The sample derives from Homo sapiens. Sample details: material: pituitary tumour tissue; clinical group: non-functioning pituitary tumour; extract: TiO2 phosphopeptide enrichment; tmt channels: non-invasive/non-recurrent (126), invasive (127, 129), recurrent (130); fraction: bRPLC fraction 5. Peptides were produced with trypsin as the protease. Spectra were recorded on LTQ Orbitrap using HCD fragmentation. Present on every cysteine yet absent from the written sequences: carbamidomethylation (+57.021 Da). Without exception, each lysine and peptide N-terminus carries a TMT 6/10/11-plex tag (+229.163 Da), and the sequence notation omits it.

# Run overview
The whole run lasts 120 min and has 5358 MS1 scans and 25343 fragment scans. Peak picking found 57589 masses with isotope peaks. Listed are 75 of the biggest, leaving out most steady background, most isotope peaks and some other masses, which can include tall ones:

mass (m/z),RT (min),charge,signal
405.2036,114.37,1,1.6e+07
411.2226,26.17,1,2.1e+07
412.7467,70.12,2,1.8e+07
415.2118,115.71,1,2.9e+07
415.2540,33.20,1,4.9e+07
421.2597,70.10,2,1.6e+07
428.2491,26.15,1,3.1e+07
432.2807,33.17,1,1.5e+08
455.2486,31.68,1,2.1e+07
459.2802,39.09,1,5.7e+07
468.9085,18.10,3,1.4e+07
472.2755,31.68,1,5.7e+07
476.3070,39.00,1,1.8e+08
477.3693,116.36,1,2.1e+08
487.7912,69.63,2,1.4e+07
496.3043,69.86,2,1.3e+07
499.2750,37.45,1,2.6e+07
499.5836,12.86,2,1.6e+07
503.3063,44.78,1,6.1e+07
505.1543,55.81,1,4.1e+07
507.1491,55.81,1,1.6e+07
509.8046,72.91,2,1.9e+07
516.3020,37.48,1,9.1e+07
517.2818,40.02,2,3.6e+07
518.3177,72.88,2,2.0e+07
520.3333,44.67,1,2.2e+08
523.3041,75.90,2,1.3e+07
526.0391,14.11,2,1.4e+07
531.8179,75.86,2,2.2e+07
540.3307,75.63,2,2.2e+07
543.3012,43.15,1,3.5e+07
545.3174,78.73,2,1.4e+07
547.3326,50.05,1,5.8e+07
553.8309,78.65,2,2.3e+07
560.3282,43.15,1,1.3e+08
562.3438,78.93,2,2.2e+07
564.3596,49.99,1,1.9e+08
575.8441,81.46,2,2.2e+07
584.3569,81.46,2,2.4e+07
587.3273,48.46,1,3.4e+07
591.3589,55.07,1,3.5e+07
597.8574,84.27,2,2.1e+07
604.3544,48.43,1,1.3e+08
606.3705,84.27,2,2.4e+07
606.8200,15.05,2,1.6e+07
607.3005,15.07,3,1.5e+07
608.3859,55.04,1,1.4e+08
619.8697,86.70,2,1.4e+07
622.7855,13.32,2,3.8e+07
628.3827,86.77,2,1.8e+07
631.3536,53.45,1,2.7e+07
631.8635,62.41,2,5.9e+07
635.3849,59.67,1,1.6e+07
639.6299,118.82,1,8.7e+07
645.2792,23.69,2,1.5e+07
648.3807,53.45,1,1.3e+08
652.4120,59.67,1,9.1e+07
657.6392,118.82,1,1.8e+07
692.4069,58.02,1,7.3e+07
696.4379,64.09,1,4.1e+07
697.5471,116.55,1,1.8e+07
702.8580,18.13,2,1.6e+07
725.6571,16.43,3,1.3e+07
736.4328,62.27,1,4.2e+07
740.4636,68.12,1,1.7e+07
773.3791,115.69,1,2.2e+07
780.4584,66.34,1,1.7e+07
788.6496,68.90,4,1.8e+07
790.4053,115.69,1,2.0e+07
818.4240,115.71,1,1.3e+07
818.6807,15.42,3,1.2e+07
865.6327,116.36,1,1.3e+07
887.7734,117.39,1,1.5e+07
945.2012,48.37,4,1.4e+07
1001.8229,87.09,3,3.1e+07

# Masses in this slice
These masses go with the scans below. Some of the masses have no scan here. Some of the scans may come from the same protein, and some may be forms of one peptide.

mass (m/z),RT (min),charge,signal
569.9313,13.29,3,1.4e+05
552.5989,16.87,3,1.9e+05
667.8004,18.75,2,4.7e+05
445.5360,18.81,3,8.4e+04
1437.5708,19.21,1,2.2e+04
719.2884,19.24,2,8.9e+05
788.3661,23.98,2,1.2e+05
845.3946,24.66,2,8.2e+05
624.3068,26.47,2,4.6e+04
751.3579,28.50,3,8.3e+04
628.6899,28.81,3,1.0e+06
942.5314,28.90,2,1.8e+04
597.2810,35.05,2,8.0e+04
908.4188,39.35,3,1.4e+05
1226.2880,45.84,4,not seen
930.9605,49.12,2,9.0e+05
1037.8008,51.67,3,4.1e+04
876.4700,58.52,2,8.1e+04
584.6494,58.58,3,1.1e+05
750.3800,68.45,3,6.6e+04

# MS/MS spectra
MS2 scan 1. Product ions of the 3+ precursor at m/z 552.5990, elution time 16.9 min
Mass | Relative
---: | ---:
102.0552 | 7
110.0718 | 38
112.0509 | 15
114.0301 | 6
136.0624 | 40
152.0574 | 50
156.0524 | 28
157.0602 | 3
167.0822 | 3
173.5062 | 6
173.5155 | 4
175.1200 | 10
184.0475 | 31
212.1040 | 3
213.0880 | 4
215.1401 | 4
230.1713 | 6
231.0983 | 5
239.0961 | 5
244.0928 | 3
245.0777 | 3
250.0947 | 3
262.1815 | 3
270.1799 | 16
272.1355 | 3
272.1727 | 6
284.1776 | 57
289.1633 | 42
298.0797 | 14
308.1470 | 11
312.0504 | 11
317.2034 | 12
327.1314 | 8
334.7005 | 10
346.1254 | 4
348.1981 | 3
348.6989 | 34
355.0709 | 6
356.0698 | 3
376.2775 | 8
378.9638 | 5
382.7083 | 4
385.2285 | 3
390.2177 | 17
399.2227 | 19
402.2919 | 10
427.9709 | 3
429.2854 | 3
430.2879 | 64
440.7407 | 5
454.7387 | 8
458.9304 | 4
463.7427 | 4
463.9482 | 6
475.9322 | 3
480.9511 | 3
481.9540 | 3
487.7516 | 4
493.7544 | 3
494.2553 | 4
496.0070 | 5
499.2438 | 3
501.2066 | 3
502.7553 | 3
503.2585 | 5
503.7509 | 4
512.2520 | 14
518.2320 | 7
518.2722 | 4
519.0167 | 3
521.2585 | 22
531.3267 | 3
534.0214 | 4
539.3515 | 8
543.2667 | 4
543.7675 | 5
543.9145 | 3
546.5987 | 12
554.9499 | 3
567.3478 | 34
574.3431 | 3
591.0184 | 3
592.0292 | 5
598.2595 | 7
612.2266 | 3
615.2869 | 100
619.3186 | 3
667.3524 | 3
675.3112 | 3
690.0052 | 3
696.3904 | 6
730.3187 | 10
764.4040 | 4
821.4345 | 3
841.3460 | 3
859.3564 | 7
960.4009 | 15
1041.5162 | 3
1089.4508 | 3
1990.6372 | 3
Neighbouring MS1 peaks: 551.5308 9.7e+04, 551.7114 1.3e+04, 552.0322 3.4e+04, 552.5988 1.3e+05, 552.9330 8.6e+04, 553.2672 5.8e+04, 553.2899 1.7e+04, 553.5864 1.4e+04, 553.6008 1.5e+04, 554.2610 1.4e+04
Ranked matches: {"SIHETEDPNDNR": 0.99}
Peak labels: 102.06: immonium E, 110.07: immonium H, 175.12: y1, 212.10: internal PN, 213.09: internal DP, 230.17: intact tag, 231.10: internal ET, 245.08: internal ED, 272.14: y2-NH3, 284.18: b3^2+, 289.16: y2, 308.15: y5^2+, 317.20: b1, 327.13: internal DPN, 346.13: internal TED, 348.70: b4^2+, 390.22: b5-H2O^2+, 399.22: b5^2+, 402.29: a2, 430.29: b2, 454.74: b6-H2O^2+, 463.74: b6^2+, 501.21: y4-NH3, 512.25: b7-H2O^2+, 518.23: y4, 521.26: b7^2+, 539.35: a3, 546.60: precursor-H2O^3+, 567.35: b3, 598.26: y5-NH3, 615.29: y5, 675.31: b10-H2O^2+, 696.39: b4, 730.32: y6, 841.35: y7-H2O, 859.36: y7, 960.40: y8, 1041.52: b7, 1089.45: y9

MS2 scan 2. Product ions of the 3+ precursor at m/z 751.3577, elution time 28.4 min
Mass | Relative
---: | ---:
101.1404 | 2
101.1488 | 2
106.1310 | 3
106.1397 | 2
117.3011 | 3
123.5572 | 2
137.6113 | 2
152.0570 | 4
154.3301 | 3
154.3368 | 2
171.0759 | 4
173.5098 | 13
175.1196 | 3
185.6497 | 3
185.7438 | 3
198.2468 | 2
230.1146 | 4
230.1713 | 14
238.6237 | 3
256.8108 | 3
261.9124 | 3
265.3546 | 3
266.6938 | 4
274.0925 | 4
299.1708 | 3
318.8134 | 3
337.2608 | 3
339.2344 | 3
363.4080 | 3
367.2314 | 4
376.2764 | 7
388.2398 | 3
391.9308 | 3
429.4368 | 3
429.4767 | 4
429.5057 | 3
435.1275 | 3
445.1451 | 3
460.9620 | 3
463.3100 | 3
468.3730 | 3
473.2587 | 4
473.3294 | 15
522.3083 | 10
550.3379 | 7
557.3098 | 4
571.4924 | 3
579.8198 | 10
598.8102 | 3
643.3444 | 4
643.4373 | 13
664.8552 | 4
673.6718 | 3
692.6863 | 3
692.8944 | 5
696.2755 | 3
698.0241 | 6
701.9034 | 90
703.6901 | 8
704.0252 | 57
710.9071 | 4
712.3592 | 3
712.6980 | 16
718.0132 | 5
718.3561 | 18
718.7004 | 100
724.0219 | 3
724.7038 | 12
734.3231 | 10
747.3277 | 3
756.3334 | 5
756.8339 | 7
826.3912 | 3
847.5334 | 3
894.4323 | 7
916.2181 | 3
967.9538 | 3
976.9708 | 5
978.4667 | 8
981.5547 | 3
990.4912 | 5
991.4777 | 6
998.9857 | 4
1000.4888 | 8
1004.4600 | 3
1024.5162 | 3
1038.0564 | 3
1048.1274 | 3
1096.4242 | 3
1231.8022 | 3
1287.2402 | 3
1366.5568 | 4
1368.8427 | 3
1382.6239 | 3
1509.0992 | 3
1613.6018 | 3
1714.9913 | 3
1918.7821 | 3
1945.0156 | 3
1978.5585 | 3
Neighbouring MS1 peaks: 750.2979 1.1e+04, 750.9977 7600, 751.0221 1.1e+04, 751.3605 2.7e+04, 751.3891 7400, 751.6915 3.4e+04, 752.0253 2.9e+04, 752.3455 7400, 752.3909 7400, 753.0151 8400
Ranked matches: {"HSENETS(ph)DREDGLPK": 0.65, "HSENET(ph)SDREDGLPK": 0.30}
Peak labels under the best match: 230.17: intact tag, 339.23: a1, 367.23: b1, 376.28: y1, 473.33: y2, 522.31: y7^2+, 579.82: y8^2+, 643.44: y4, 664.86: y10-H3PO4^2+, 718.70: precursor-H3PO4^3+, 756.33: b11-H3PO4^2+, 756.83: b11-H3PO4^2+ isotope, 826.39: b5, 894.43: y14-H3PO4^2+

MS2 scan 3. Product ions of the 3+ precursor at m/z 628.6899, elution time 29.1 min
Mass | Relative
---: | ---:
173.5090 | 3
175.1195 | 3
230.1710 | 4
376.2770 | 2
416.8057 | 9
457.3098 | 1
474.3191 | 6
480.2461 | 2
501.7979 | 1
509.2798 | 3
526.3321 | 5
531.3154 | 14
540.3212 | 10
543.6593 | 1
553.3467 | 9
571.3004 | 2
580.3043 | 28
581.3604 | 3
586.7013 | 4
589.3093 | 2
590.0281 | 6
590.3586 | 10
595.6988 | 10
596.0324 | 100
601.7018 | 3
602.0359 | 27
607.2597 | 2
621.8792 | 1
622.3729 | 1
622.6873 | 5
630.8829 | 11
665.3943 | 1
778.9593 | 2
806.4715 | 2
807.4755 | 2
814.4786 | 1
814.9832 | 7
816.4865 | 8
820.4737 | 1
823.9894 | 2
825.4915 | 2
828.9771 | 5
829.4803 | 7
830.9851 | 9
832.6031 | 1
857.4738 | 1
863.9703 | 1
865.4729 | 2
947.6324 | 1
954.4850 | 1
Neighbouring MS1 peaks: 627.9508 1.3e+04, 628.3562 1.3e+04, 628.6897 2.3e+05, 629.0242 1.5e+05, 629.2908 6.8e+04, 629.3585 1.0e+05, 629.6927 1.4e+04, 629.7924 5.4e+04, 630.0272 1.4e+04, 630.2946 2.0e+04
Ranked matches: {"ARS(ph)PTDDKVK": 0.95}
Peak labels: 230.17: intact tag, 376.28: y1, 416.81: y3^2+, 457.31: b2, 474.32: y4^2+, 526.33: b3-H3PO4, 596.03: precursor-H3PO4^3+, 621.88: y7-H2O^2+, 622.37: y7-NH3^2+, 622.69: precursor-H2O^3+, 630.88: y7^2+, 665.39: y8-H3PO4^2+, 832.60: y3, 947.63: y4, 954.49: b7-H3PO4

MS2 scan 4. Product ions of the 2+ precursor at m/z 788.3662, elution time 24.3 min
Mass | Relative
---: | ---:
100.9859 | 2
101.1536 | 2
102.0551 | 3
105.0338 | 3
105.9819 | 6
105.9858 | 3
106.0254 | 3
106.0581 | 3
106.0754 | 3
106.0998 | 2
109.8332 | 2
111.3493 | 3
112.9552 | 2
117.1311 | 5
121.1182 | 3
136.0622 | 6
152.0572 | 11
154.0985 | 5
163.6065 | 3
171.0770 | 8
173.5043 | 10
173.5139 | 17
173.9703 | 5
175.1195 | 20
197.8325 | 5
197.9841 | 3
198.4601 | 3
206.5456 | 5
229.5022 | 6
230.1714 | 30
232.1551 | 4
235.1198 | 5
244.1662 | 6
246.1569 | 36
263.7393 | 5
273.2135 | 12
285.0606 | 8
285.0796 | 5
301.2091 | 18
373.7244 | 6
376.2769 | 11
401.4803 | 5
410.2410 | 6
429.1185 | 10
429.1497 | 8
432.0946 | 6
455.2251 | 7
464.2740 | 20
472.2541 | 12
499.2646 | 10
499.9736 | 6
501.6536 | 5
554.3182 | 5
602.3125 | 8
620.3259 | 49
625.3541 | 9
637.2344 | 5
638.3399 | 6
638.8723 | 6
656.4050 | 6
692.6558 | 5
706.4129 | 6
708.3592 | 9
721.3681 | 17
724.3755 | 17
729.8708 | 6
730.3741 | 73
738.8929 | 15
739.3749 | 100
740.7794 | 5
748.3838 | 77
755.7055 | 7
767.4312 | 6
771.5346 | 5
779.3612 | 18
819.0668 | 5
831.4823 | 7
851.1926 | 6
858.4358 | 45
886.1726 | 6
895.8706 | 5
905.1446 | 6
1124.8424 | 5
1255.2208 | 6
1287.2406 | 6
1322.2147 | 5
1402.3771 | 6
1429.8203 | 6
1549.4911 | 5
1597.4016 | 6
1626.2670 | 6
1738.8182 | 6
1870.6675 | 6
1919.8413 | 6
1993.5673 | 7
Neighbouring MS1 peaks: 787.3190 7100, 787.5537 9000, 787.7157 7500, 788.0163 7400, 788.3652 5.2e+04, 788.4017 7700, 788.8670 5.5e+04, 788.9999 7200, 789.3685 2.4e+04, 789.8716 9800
Ranked matches: {"AYSS(ph)PSTTPEAR": 0.90, "AYS(ph)SPSTTPEAR": 0.10}
Peak labels under the best match: 102.06: immonium E, 175.12: y1, 230.17: intact tag, 246.16: y2, 273.21: a1, 301.21: b1, 455.23: y4-NH3, 464.27: b2, 472.25: y4, 620.33: b4-H3PO4, 739.37: precursor-H3PO4^2+, 779.36: precursor-H2O^2+, 858.44: y8

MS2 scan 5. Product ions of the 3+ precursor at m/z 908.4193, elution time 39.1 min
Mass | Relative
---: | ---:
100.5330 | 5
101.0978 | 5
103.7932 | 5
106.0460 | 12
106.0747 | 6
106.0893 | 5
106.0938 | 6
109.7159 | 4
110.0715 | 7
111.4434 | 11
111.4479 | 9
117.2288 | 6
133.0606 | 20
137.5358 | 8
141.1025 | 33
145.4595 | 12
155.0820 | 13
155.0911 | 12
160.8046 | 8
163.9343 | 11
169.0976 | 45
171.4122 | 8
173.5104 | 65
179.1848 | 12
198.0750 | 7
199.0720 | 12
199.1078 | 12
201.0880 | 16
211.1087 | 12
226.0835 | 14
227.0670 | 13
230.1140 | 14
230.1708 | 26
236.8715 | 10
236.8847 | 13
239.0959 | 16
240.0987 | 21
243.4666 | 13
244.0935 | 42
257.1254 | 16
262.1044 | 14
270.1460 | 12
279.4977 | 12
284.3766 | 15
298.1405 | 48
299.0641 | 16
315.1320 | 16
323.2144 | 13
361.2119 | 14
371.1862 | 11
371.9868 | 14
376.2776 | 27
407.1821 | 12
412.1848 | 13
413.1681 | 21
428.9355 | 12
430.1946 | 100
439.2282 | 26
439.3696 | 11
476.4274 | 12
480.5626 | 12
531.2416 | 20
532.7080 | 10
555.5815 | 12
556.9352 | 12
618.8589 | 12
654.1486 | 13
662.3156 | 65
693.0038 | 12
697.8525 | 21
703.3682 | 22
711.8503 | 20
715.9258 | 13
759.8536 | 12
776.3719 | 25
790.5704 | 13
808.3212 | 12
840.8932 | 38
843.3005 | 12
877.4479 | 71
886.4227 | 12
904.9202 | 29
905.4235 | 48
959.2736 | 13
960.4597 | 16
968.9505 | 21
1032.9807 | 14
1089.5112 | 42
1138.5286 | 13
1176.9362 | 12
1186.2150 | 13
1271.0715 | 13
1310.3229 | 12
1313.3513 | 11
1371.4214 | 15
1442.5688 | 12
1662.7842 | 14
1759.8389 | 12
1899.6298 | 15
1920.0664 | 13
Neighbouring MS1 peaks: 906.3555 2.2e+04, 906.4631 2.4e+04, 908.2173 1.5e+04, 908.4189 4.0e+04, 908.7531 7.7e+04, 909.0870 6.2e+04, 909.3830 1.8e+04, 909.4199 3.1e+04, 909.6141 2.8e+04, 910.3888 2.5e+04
Ranked matches: {"MQVDQEEPHVEEQQQQTPAEN": 0.99}
Peak labels: 110.07: immonium H, 133.06: y1, 230.17: intact tag, 244.09: y2-H2O, 262.10: y2, 270.15: internal TPA, 298.14: internal PAE, 315.13: y3-H2O, 361.21: b1, 412.18: y4-H2O, 413.17: y4-NH3, 430.19: y4, 531.24: y5, 662.32: b9^2+, 703.37: b4, 711.85: b10^2+, 776.37: b11^2+, 840.89: b12^2+, 904.92: b13^2+, 905.42: b13^2+ isotope, 960.46: b6, 968.95: b14^2+, 1032.98: b15^2+, 1089.51: b7, 1138.53: b17-H2O^2+

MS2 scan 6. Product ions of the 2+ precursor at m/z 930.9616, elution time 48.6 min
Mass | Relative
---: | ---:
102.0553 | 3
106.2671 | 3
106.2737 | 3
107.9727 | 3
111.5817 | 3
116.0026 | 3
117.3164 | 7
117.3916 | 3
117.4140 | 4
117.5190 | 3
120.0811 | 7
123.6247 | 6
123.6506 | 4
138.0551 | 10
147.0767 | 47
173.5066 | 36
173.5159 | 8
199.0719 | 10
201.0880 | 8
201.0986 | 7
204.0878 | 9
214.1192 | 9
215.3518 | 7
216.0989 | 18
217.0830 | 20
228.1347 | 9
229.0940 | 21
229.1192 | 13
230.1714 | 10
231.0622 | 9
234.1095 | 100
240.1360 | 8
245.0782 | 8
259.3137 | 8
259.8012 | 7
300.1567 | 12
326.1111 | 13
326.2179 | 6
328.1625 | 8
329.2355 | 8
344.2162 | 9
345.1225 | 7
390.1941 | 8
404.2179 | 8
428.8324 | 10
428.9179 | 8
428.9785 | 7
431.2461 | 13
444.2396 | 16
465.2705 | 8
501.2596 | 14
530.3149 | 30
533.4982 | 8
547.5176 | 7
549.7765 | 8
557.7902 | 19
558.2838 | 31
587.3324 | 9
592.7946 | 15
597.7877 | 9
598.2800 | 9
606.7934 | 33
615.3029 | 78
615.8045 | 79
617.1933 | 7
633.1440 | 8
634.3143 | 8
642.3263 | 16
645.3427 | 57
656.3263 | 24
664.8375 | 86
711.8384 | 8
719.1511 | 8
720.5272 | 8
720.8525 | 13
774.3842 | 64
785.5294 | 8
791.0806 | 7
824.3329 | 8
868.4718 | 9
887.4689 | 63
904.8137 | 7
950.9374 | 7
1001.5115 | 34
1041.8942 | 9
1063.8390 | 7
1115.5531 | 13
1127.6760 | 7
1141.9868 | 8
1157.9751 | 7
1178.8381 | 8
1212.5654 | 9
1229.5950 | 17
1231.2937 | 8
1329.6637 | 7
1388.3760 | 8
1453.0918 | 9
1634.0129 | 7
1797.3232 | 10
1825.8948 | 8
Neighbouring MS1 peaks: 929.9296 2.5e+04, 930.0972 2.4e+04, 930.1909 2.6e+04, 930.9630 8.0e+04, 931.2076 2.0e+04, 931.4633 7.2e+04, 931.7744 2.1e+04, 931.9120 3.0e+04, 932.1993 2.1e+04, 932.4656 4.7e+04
Ranked matches: {"NSVDELNNNVEAVSQ": 0.99}
Peak labels: 102.06: immonium E, 147.08: y1, 216.10: y2-H2O, 217.08: y2-NH3, 230.17: intact tag, 234.11: y2, 300.16: internal VEA, 328.16: internal NNV, 344.22: b1, 404.22: y4, 431.25: b2, 530.31: b3, 615.30: y6-NH3, 645.34: b4, 774.38: b5, 887.47: b6, 1001.51: b7, 1115.55: b8, 1212.57: b9-NH3, 1229.60: b9

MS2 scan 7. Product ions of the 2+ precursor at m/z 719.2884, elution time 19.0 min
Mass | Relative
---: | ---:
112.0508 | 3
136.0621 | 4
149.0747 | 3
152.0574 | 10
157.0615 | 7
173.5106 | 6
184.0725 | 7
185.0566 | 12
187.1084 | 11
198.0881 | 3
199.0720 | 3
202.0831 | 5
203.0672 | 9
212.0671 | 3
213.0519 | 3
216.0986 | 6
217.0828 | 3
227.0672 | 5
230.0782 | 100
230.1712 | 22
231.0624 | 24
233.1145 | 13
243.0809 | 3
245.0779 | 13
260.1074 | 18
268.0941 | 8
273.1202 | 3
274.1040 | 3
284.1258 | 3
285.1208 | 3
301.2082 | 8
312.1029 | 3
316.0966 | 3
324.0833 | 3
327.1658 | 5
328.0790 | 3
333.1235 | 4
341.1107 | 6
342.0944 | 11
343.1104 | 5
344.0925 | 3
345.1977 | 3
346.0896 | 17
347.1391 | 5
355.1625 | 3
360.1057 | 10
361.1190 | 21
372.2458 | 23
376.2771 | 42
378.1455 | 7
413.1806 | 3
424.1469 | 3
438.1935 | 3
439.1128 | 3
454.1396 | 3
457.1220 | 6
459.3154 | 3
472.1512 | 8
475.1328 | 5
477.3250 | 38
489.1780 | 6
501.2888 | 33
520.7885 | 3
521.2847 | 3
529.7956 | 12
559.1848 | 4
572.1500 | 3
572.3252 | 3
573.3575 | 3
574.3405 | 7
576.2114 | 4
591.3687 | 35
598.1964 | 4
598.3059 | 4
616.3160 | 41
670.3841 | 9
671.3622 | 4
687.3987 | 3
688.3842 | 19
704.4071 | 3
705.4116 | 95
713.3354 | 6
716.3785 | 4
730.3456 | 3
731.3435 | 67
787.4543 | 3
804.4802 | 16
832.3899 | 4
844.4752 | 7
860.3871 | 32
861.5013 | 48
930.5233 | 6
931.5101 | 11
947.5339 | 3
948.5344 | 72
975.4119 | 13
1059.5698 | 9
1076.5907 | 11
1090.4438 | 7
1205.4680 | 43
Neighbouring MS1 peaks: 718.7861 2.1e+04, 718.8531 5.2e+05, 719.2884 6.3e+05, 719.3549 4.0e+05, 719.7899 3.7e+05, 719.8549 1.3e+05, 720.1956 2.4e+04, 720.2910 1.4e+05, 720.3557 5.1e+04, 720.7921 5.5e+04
Ranked matches: {"AAEDDEDDDVD": 0.99}
Peak labels: 230.17: intact tag, 233.11: y2, 301.21: b1, 342.09: internal EDD-H2O, 346.09: internal DDD, 360.11: internal EDD, 372.25: b2, 475.13: internal DDED, 501.29: b3, 598.31: b4-H2O, 616.32: b4, 713.34: b5-H2O, 731.34: b5, 832.39: a6, 860.39: b6, 975.41: b7, 1090.44: b8, 1205.47: b9

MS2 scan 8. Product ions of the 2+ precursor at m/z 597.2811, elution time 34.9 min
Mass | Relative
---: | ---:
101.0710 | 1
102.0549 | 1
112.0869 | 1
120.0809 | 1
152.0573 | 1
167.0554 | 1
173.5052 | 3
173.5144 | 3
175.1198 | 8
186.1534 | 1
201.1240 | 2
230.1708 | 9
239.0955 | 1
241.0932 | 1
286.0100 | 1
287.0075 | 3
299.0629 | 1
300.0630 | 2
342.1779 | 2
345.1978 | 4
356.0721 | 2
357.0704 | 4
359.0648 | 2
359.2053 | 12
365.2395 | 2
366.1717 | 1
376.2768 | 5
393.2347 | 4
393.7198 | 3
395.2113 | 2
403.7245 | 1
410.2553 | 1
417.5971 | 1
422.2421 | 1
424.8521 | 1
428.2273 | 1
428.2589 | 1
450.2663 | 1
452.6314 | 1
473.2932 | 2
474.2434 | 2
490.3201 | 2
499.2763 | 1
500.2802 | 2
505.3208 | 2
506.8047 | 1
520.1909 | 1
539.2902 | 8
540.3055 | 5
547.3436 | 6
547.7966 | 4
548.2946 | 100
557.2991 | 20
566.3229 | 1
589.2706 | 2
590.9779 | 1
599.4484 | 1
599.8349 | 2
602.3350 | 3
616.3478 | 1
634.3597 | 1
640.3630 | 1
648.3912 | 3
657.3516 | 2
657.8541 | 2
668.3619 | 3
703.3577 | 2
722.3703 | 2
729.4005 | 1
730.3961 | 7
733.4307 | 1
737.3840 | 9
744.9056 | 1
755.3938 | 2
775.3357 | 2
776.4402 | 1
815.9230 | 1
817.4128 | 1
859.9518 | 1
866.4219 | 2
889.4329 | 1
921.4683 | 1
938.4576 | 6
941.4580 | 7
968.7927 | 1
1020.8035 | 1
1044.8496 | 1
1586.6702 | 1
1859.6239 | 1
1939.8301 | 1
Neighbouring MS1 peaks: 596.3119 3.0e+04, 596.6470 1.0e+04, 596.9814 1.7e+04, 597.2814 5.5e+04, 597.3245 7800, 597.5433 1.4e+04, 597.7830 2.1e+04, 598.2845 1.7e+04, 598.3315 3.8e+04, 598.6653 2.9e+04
Ranked matches: {"YFQS(ph)PSR": 0.90}
Peak labels: 101.07: immonium Q, 112.09: immonium R-NH3, 120.08: immonium F, 175.12: y1, 230.17: intact tag, 342.18: y3-NH3, 359.21: y3, 365.24: a1, 393.23: b1, 428.23: y4-H3PO4, 540.31: b2, 548.29: precursor-H3PO4^2+, 640.36: a3, 668.36: b3, 703.36: y6-H3PO4, 737.38: b4-H3PO4, 921.47: b6-H3PO4

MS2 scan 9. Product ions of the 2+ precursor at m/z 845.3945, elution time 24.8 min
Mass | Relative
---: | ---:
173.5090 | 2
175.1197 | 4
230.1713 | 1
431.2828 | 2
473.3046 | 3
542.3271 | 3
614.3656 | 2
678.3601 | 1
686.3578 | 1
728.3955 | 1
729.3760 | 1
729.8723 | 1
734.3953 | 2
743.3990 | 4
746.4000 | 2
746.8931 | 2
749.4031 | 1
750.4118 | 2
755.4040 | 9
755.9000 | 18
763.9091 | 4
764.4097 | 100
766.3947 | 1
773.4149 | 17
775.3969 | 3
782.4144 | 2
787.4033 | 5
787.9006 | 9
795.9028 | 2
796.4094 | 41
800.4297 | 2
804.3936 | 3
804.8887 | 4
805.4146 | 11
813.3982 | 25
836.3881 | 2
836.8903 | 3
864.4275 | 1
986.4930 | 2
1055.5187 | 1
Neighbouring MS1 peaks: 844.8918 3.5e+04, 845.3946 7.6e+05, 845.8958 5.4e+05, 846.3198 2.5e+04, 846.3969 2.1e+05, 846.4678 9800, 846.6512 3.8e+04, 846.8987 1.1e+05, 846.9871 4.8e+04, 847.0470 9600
Ranked matches: {"SRS(ph)GEGEVSGLM(ox)R": 0.80, "S(ph)RSGEGEVSGLM(ox)R": 0.10, "none of these": 0.10}
Peak labels under the best match: 175.12: y1, 230.17: intact tag, 473.30: b2, 542.33: b3-H3PO4, 614.37: y6-CH4SO, 678.36: y6, 728.40: b5-H3PO4, 796.41: precursor-H3PO4^2+, 800.43: y8-CH4SO, 813.40: precursor-CH4SO^2+, 836.39: precursor-H2O^2+, 836.89: precursor-NH3^2+, 864.43: y8, 986.49: y10-CH4SO

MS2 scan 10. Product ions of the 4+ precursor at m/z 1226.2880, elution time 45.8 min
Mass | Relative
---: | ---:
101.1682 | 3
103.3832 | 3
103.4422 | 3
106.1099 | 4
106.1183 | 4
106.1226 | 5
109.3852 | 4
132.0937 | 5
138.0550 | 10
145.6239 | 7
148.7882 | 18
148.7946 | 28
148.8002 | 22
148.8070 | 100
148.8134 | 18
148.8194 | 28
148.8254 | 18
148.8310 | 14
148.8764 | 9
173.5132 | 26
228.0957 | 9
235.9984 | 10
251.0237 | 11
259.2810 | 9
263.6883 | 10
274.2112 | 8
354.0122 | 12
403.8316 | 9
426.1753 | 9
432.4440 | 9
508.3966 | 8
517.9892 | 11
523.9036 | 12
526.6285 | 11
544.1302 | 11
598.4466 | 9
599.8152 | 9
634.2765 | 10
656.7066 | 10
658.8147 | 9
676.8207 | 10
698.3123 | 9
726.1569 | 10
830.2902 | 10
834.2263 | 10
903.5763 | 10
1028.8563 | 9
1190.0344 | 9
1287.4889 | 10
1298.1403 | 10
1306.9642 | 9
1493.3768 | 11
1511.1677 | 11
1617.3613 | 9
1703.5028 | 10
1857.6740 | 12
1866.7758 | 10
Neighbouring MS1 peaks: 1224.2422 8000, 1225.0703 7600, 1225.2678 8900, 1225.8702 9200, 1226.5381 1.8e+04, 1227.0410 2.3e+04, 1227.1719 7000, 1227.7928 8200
Ranked matches: unknown

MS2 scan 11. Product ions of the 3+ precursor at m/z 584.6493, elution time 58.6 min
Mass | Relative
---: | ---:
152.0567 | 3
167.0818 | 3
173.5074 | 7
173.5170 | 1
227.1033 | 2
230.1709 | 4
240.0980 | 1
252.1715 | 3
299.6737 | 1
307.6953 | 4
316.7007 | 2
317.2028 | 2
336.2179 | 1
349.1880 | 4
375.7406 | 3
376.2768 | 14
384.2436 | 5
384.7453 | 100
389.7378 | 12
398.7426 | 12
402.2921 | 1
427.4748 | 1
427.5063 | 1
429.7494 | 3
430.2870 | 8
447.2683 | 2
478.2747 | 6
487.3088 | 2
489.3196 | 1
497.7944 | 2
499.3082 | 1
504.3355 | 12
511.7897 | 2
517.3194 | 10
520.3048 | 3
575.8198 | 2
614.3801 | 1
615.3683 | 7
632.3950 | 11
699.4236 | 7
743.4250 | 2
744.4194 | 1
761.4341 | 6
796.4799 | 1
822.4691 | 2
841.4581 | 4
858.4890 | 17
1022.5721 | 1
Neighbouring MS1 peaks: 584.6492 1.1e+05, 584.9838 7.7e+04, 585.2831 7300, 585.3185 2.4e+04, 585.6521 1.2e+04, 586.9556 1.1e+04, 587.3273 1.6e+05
Ranked matches: {"SISLS(ph)PPEQQK": 0.99}
Peak labels: 230.17: intact tag, 316.70: y3^2+, 317.20: b1, 376.28: y1, 402.29: a2, 429.75: y5^2+, 430.29: b2, 478.27: y6^2+, 487.31: y2-NH3, 489.32: a3, 499.31: b3-H2O, 504.34: y2, 517.32: b3, 614.38: y3-H2O, 615.37: y3-NH3, 632.40: y3, 699.42: b5-H3PO4, 743.43: y4-H2O, 761.43: y4, 796.48: b6-H3PO4, 841.46: y5-NH3, 858.49: y5, 1022.57: b8-H3PO4

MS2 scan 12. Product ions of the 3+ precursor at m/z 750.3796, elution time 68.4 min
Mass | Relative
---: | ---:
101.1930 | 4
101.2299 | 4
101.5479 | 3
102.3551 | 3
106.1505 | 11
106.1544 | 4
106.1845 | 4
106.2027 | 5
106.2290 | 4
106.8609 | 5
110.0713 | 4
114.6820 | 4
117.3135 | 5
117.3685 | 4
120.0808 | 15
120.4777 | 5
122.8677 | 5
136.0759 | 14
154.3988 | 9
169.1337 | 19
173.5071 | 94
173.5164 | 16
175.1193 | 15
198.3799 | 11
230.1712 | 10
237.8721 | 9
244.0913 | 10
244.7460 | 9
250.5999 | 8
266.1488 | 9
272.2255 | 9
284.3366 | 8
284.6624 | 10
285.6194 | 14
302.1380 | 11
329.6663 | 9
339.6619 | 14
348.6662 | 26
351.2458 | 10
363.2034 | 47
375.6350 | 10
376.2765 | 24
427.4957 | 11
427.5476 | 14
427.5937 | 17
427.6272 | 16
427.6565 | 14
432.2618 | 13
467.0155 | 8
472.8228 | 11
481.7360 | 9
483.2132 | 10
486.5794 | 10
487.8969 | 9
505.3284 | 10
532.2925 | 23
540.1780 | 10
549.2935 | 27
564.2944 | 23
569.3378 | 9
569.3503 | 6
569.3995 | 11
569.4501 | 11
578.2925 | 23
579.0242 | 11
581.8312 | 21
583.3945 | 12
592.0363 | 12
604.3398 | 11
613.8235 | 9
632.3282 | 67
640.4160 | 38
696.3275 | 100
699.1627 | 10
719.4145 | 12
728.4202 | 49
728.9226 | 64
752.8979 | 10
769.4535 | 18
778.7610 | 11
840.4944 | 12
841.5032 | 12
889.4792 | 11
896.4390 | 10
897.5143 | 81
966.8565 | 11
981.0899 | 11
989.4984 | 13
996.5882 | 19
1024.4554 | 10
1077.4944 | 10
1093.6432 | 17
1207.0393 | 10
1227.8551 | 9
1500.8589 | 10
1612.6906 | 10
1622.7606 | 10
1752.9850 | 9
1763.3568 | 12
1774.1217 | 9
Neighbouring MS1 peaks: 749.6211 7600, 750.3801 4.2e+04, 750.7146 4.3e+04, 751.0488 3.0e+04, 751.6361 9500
Ranked matches: {"AM(ox)TM(ox)PPVS(ph)PVGAEGPVVLR": 0.99}
Peak labels: 175.12: y1, 230.17: intact tag, 549.29: b3, 581.83: y12-H3PO4^2+, 583.39: y5, 632.33: b4-CH4SO, 640.42: y6, 696.33: b4, 728.42: y15-H3PO4^2+, 728.92: y15-H3PO4^2+ isotope, 769.45: y7, 840.49: y8, 841.50: y8 isotope, 897.51: y9, 989.50: b7, 996.59: y10, 1093.64: y11

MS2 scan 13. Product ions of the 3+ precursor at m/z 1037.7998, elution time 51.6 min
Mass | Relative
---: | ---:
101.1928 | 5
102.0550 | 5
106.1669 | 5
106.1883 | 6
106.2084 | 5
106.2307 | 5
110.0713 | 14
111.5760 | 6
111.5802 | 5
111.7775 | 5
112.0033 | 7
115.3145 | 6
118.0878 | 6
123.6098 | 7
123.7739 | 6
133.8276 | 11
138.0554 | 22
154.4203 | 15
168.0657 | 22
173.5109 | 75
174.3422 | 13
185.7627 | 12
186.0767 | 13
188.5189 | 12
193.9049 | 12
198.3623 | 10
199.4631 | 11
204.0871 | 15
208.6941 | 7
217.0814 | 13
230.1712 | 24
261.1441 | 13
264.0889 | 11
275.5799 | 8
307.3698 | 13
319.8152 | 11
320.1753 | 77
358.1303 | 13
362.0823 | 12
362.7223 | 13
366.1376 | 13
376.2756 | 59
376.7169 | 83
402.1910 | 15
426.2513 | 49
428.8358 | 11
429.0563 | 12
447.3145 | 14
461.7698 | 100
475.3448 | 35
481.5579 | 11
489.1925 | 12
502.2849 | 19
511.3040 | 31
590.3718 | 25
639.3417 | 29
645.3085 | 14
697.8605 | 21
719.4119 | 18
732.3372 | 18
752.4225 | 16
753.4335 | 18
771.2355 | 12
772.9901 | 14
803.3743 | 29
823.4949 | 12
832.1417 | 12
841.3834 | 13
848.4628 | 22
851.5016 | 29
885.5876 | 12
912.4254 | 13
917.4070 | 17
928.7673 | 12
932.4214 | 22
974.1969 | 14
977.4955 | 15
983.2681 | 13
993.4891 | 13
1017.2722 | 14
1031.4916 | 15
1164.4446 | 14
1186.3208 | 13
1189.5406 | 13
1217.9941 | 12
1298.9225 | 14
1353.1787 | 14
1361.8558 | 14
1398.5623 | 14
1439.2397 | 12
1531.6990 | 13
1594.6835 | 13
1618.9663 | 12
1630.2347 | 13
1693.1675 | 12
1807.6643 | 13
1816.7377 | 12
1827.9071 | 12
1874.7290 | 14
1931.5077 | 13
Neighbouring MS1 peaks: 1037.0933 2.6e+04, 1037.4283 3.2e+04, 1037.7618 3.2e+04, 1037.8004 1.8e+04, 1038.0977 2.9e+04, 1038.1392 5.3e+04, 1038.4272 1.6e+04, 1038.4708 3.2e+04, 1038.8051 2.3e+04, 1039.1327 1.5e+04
Ranked matches: {"SGQHLVAVEEDAES(ph)EDEEEEDVK": 0.99}
Peak labels: 102.06: immonium E, 110.07: immonium H, 230.17: intact tag, 320.18: b4^2+, 376.28: y1, 376.72: b5^2+, 426.25: b6^2+, 461.77: b7^2+, 475.34: y2, 502.28: b3, 511.30: b8^2+, 590.37: y3, 639.34: b4, 697.86: b11^2+, 719.41: y4, 752.42: b5, 823.49: a6, 848.46: y5, 851.50: b6, 977.50: y6

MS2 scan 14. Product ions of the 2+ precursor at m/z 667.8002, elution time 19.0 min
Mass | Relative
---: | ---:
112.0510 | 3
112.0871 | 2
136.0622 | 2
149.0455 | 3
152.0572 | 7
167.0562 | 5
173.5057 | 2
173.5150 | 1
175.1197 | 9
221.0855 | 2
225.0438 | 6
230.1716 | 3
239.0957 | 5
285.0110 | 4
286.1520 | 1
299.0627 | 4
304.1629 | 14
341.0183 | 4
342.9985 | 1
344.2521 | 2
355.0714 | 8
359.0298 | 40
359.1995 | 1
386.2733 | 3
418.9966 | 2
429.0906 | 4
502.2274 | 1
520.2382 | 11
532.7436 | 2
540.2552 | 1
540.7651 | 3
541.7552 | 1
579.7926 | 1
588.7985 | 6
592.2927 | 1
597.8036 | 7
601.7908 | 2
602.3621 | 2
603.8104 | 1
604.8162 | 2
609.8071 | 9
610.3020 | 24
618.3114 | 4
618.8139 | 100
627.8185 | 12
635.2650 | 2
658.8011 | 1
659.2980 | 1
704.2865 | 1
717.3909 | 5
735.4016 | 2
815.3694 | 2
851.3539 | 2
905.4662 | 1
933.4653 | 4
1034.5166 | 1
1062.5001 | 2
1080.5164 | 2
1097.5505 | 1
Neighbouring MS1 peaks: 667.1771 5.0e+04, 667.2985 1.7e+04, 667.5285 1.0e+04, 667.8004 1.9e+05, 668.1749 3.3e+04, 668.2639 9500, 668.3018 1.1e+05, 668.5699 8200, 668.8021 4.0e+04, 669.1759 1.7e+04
Ranked matches: {"RFS(ph)DSEER": 0.99}
Peak labels: 112.09: immonium R-NH3, 175.12: y1, 230.17: intact tag, 286.15: y2-H2O, 304.16: y2, 359.20: b4-H3PO4^2+, 386.27: b1, 502.23: y4-H2O, 520.24: y4, 602.36: b3-H3PO4, 618.81: precursor-H3PO4^2+, 635.27: y5, 658.80: precursor-H2O^2+, 659.30: precursor-H2O^2+ isotope, 704.29: y6-H3PO4, 717.39: b4-H3PO4, 815.37: b4, 851.35: y7-H3PO4, 933.47: b6-H3PO4, 1062.50: b7-H3PO4

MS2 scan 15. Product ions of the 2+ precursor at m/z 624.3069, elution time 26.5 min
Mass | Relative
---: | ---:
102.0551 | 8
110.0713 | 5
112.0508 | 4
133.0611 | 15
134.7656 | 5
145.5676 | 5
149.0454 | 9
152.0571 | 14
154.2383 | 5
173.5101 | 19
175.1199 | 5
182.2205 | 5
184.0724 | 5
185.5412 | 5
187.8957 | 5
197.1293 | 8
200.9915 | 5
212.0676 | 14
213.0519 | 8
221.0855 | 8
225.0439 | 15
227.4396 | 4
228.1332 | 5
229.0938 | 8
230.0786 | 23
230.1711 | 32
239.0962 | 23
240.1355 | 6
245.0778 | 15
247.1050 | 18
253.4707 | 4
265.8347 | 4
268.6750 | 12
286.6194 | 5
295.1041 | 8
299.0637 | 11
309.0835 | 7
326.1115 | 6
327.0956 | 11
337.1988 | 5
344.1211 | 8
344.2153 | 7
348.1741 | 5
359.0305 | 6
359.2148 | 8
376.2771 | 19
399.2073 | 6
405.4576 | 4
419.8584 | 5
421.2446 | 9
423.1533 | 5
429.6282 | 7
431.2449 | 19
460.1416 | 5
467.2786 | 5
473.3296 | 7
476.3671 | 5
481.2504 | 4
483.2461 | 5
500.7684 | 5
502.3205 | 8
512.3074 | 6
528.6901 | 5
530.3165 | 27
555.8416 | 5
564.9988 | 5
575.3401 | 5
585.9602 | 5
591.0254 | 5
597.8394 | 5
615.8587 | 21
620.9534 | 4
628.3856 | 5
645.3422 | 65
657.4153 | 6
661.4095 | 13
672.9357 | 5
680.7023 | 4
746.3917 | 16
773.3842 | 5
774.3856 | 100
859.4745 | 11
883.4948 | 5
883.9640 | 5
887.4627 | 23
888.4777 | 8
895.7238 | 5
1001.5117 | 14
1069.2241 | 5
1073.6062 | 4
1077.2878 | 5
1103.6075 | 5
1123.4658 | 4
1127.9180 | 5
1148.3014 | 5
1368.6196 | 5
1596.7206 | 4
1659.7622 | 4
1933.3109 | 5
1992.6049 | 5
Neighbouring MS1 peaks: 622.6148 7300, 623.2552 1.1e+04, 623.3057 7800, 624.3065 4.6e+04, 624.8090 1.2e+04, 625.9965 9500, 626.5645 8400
Relative to scan 6, the neutral mass is about 613.31 Da lighter. Recurring here: that scan's b1, b2, b3, b4, b5, b6 and b7.
Ranked matches: {"NSVDELNNN": 0.99}
Peak labels: 102.06: immonium E, 133.06: y1, 229.09: y2-H2O, 230.08: y2-NH3, 230.17: intact tag, 247.11: y2, 344.12: y3-NH3, 344.22: b1, 431.24: b2, 502.32: a3, 512.31: b3-H2O, 530.32: b3, 645.34: b4, 746.39: a5, 774.39: b5, 859.47: a6, 887.46: b6, 1001.51: b7

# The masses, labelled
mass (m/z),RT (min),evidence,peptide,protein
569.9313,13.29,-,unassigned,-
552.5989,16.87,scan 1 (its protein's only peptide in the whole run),SIHETEDPNDNR,ATP1A3 (rests on one peptide)
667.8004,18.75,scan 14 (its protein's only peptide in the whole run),RFS(ph)DSEER,N4BP1 (rests on one peptide)
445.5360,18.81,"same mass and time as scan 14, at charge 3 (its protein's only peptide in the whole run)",RFS(ph)DSEER,N4BP1 (rests on one peptide)
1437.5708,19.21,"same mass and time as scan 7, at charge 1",AAEDDEDDDVD,PTMA
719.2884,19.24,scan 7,AAEDDEDDDVD,PTMA
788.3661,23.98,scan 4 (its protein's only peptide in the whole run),AYSS(ph)PSTTPEAR (site uncertain),SAMD4A (rests on one peptide)
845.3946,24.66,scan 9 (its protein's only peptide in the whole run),SRS(ph)GEGEVSGLM(ox)R (site uncertain),TRIM28 (rests on one peptide)
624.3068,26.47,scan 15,NSVDELNNN,FGB
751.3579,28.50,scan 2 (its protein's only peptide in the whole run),HSENETS(ph)DREDGLPK (site uncertain),IWS1 (rests on one peptide)
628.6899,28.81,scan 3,ARS(ph)PTDDKVK,PRP4K
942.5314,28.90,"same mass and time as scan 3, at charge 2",ARS(ph)PTDDKVK,PRP4K
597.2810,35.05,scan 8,YFQS(ph)PSR,SRSF7
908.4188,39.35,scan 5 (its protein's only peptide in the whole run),MQVDQEEPHVEEQQQQTPAEN,HSPA4 (rests on one peptide)
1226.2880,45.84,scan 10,unassigned,-
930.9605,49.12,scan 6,NSVDELNNNVEAVSQ,FGB
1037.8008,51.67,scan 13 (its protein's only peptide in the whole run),SGQHLVAVEEDAES(ph)EDEEEEDVK,NPM1 (rests on one peptide)
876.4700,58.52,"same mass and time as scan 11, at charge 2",SISLS(ph)PPEQQK,ACAP2
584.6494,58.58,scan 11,SISLS(ph)PPEQQK,ACAP2
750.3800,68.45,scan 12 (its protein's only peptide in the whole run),AM(ox)TM(ox)PPVS(ph)PVGAEGPVVLR,SPTBN2 (rests on one peptide)

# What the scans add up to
- Scans 6 and 15: 2 peptides of Fibrinogen beta chain (FGB, P02675). These scans cover residues 125-139 of its 491 residues.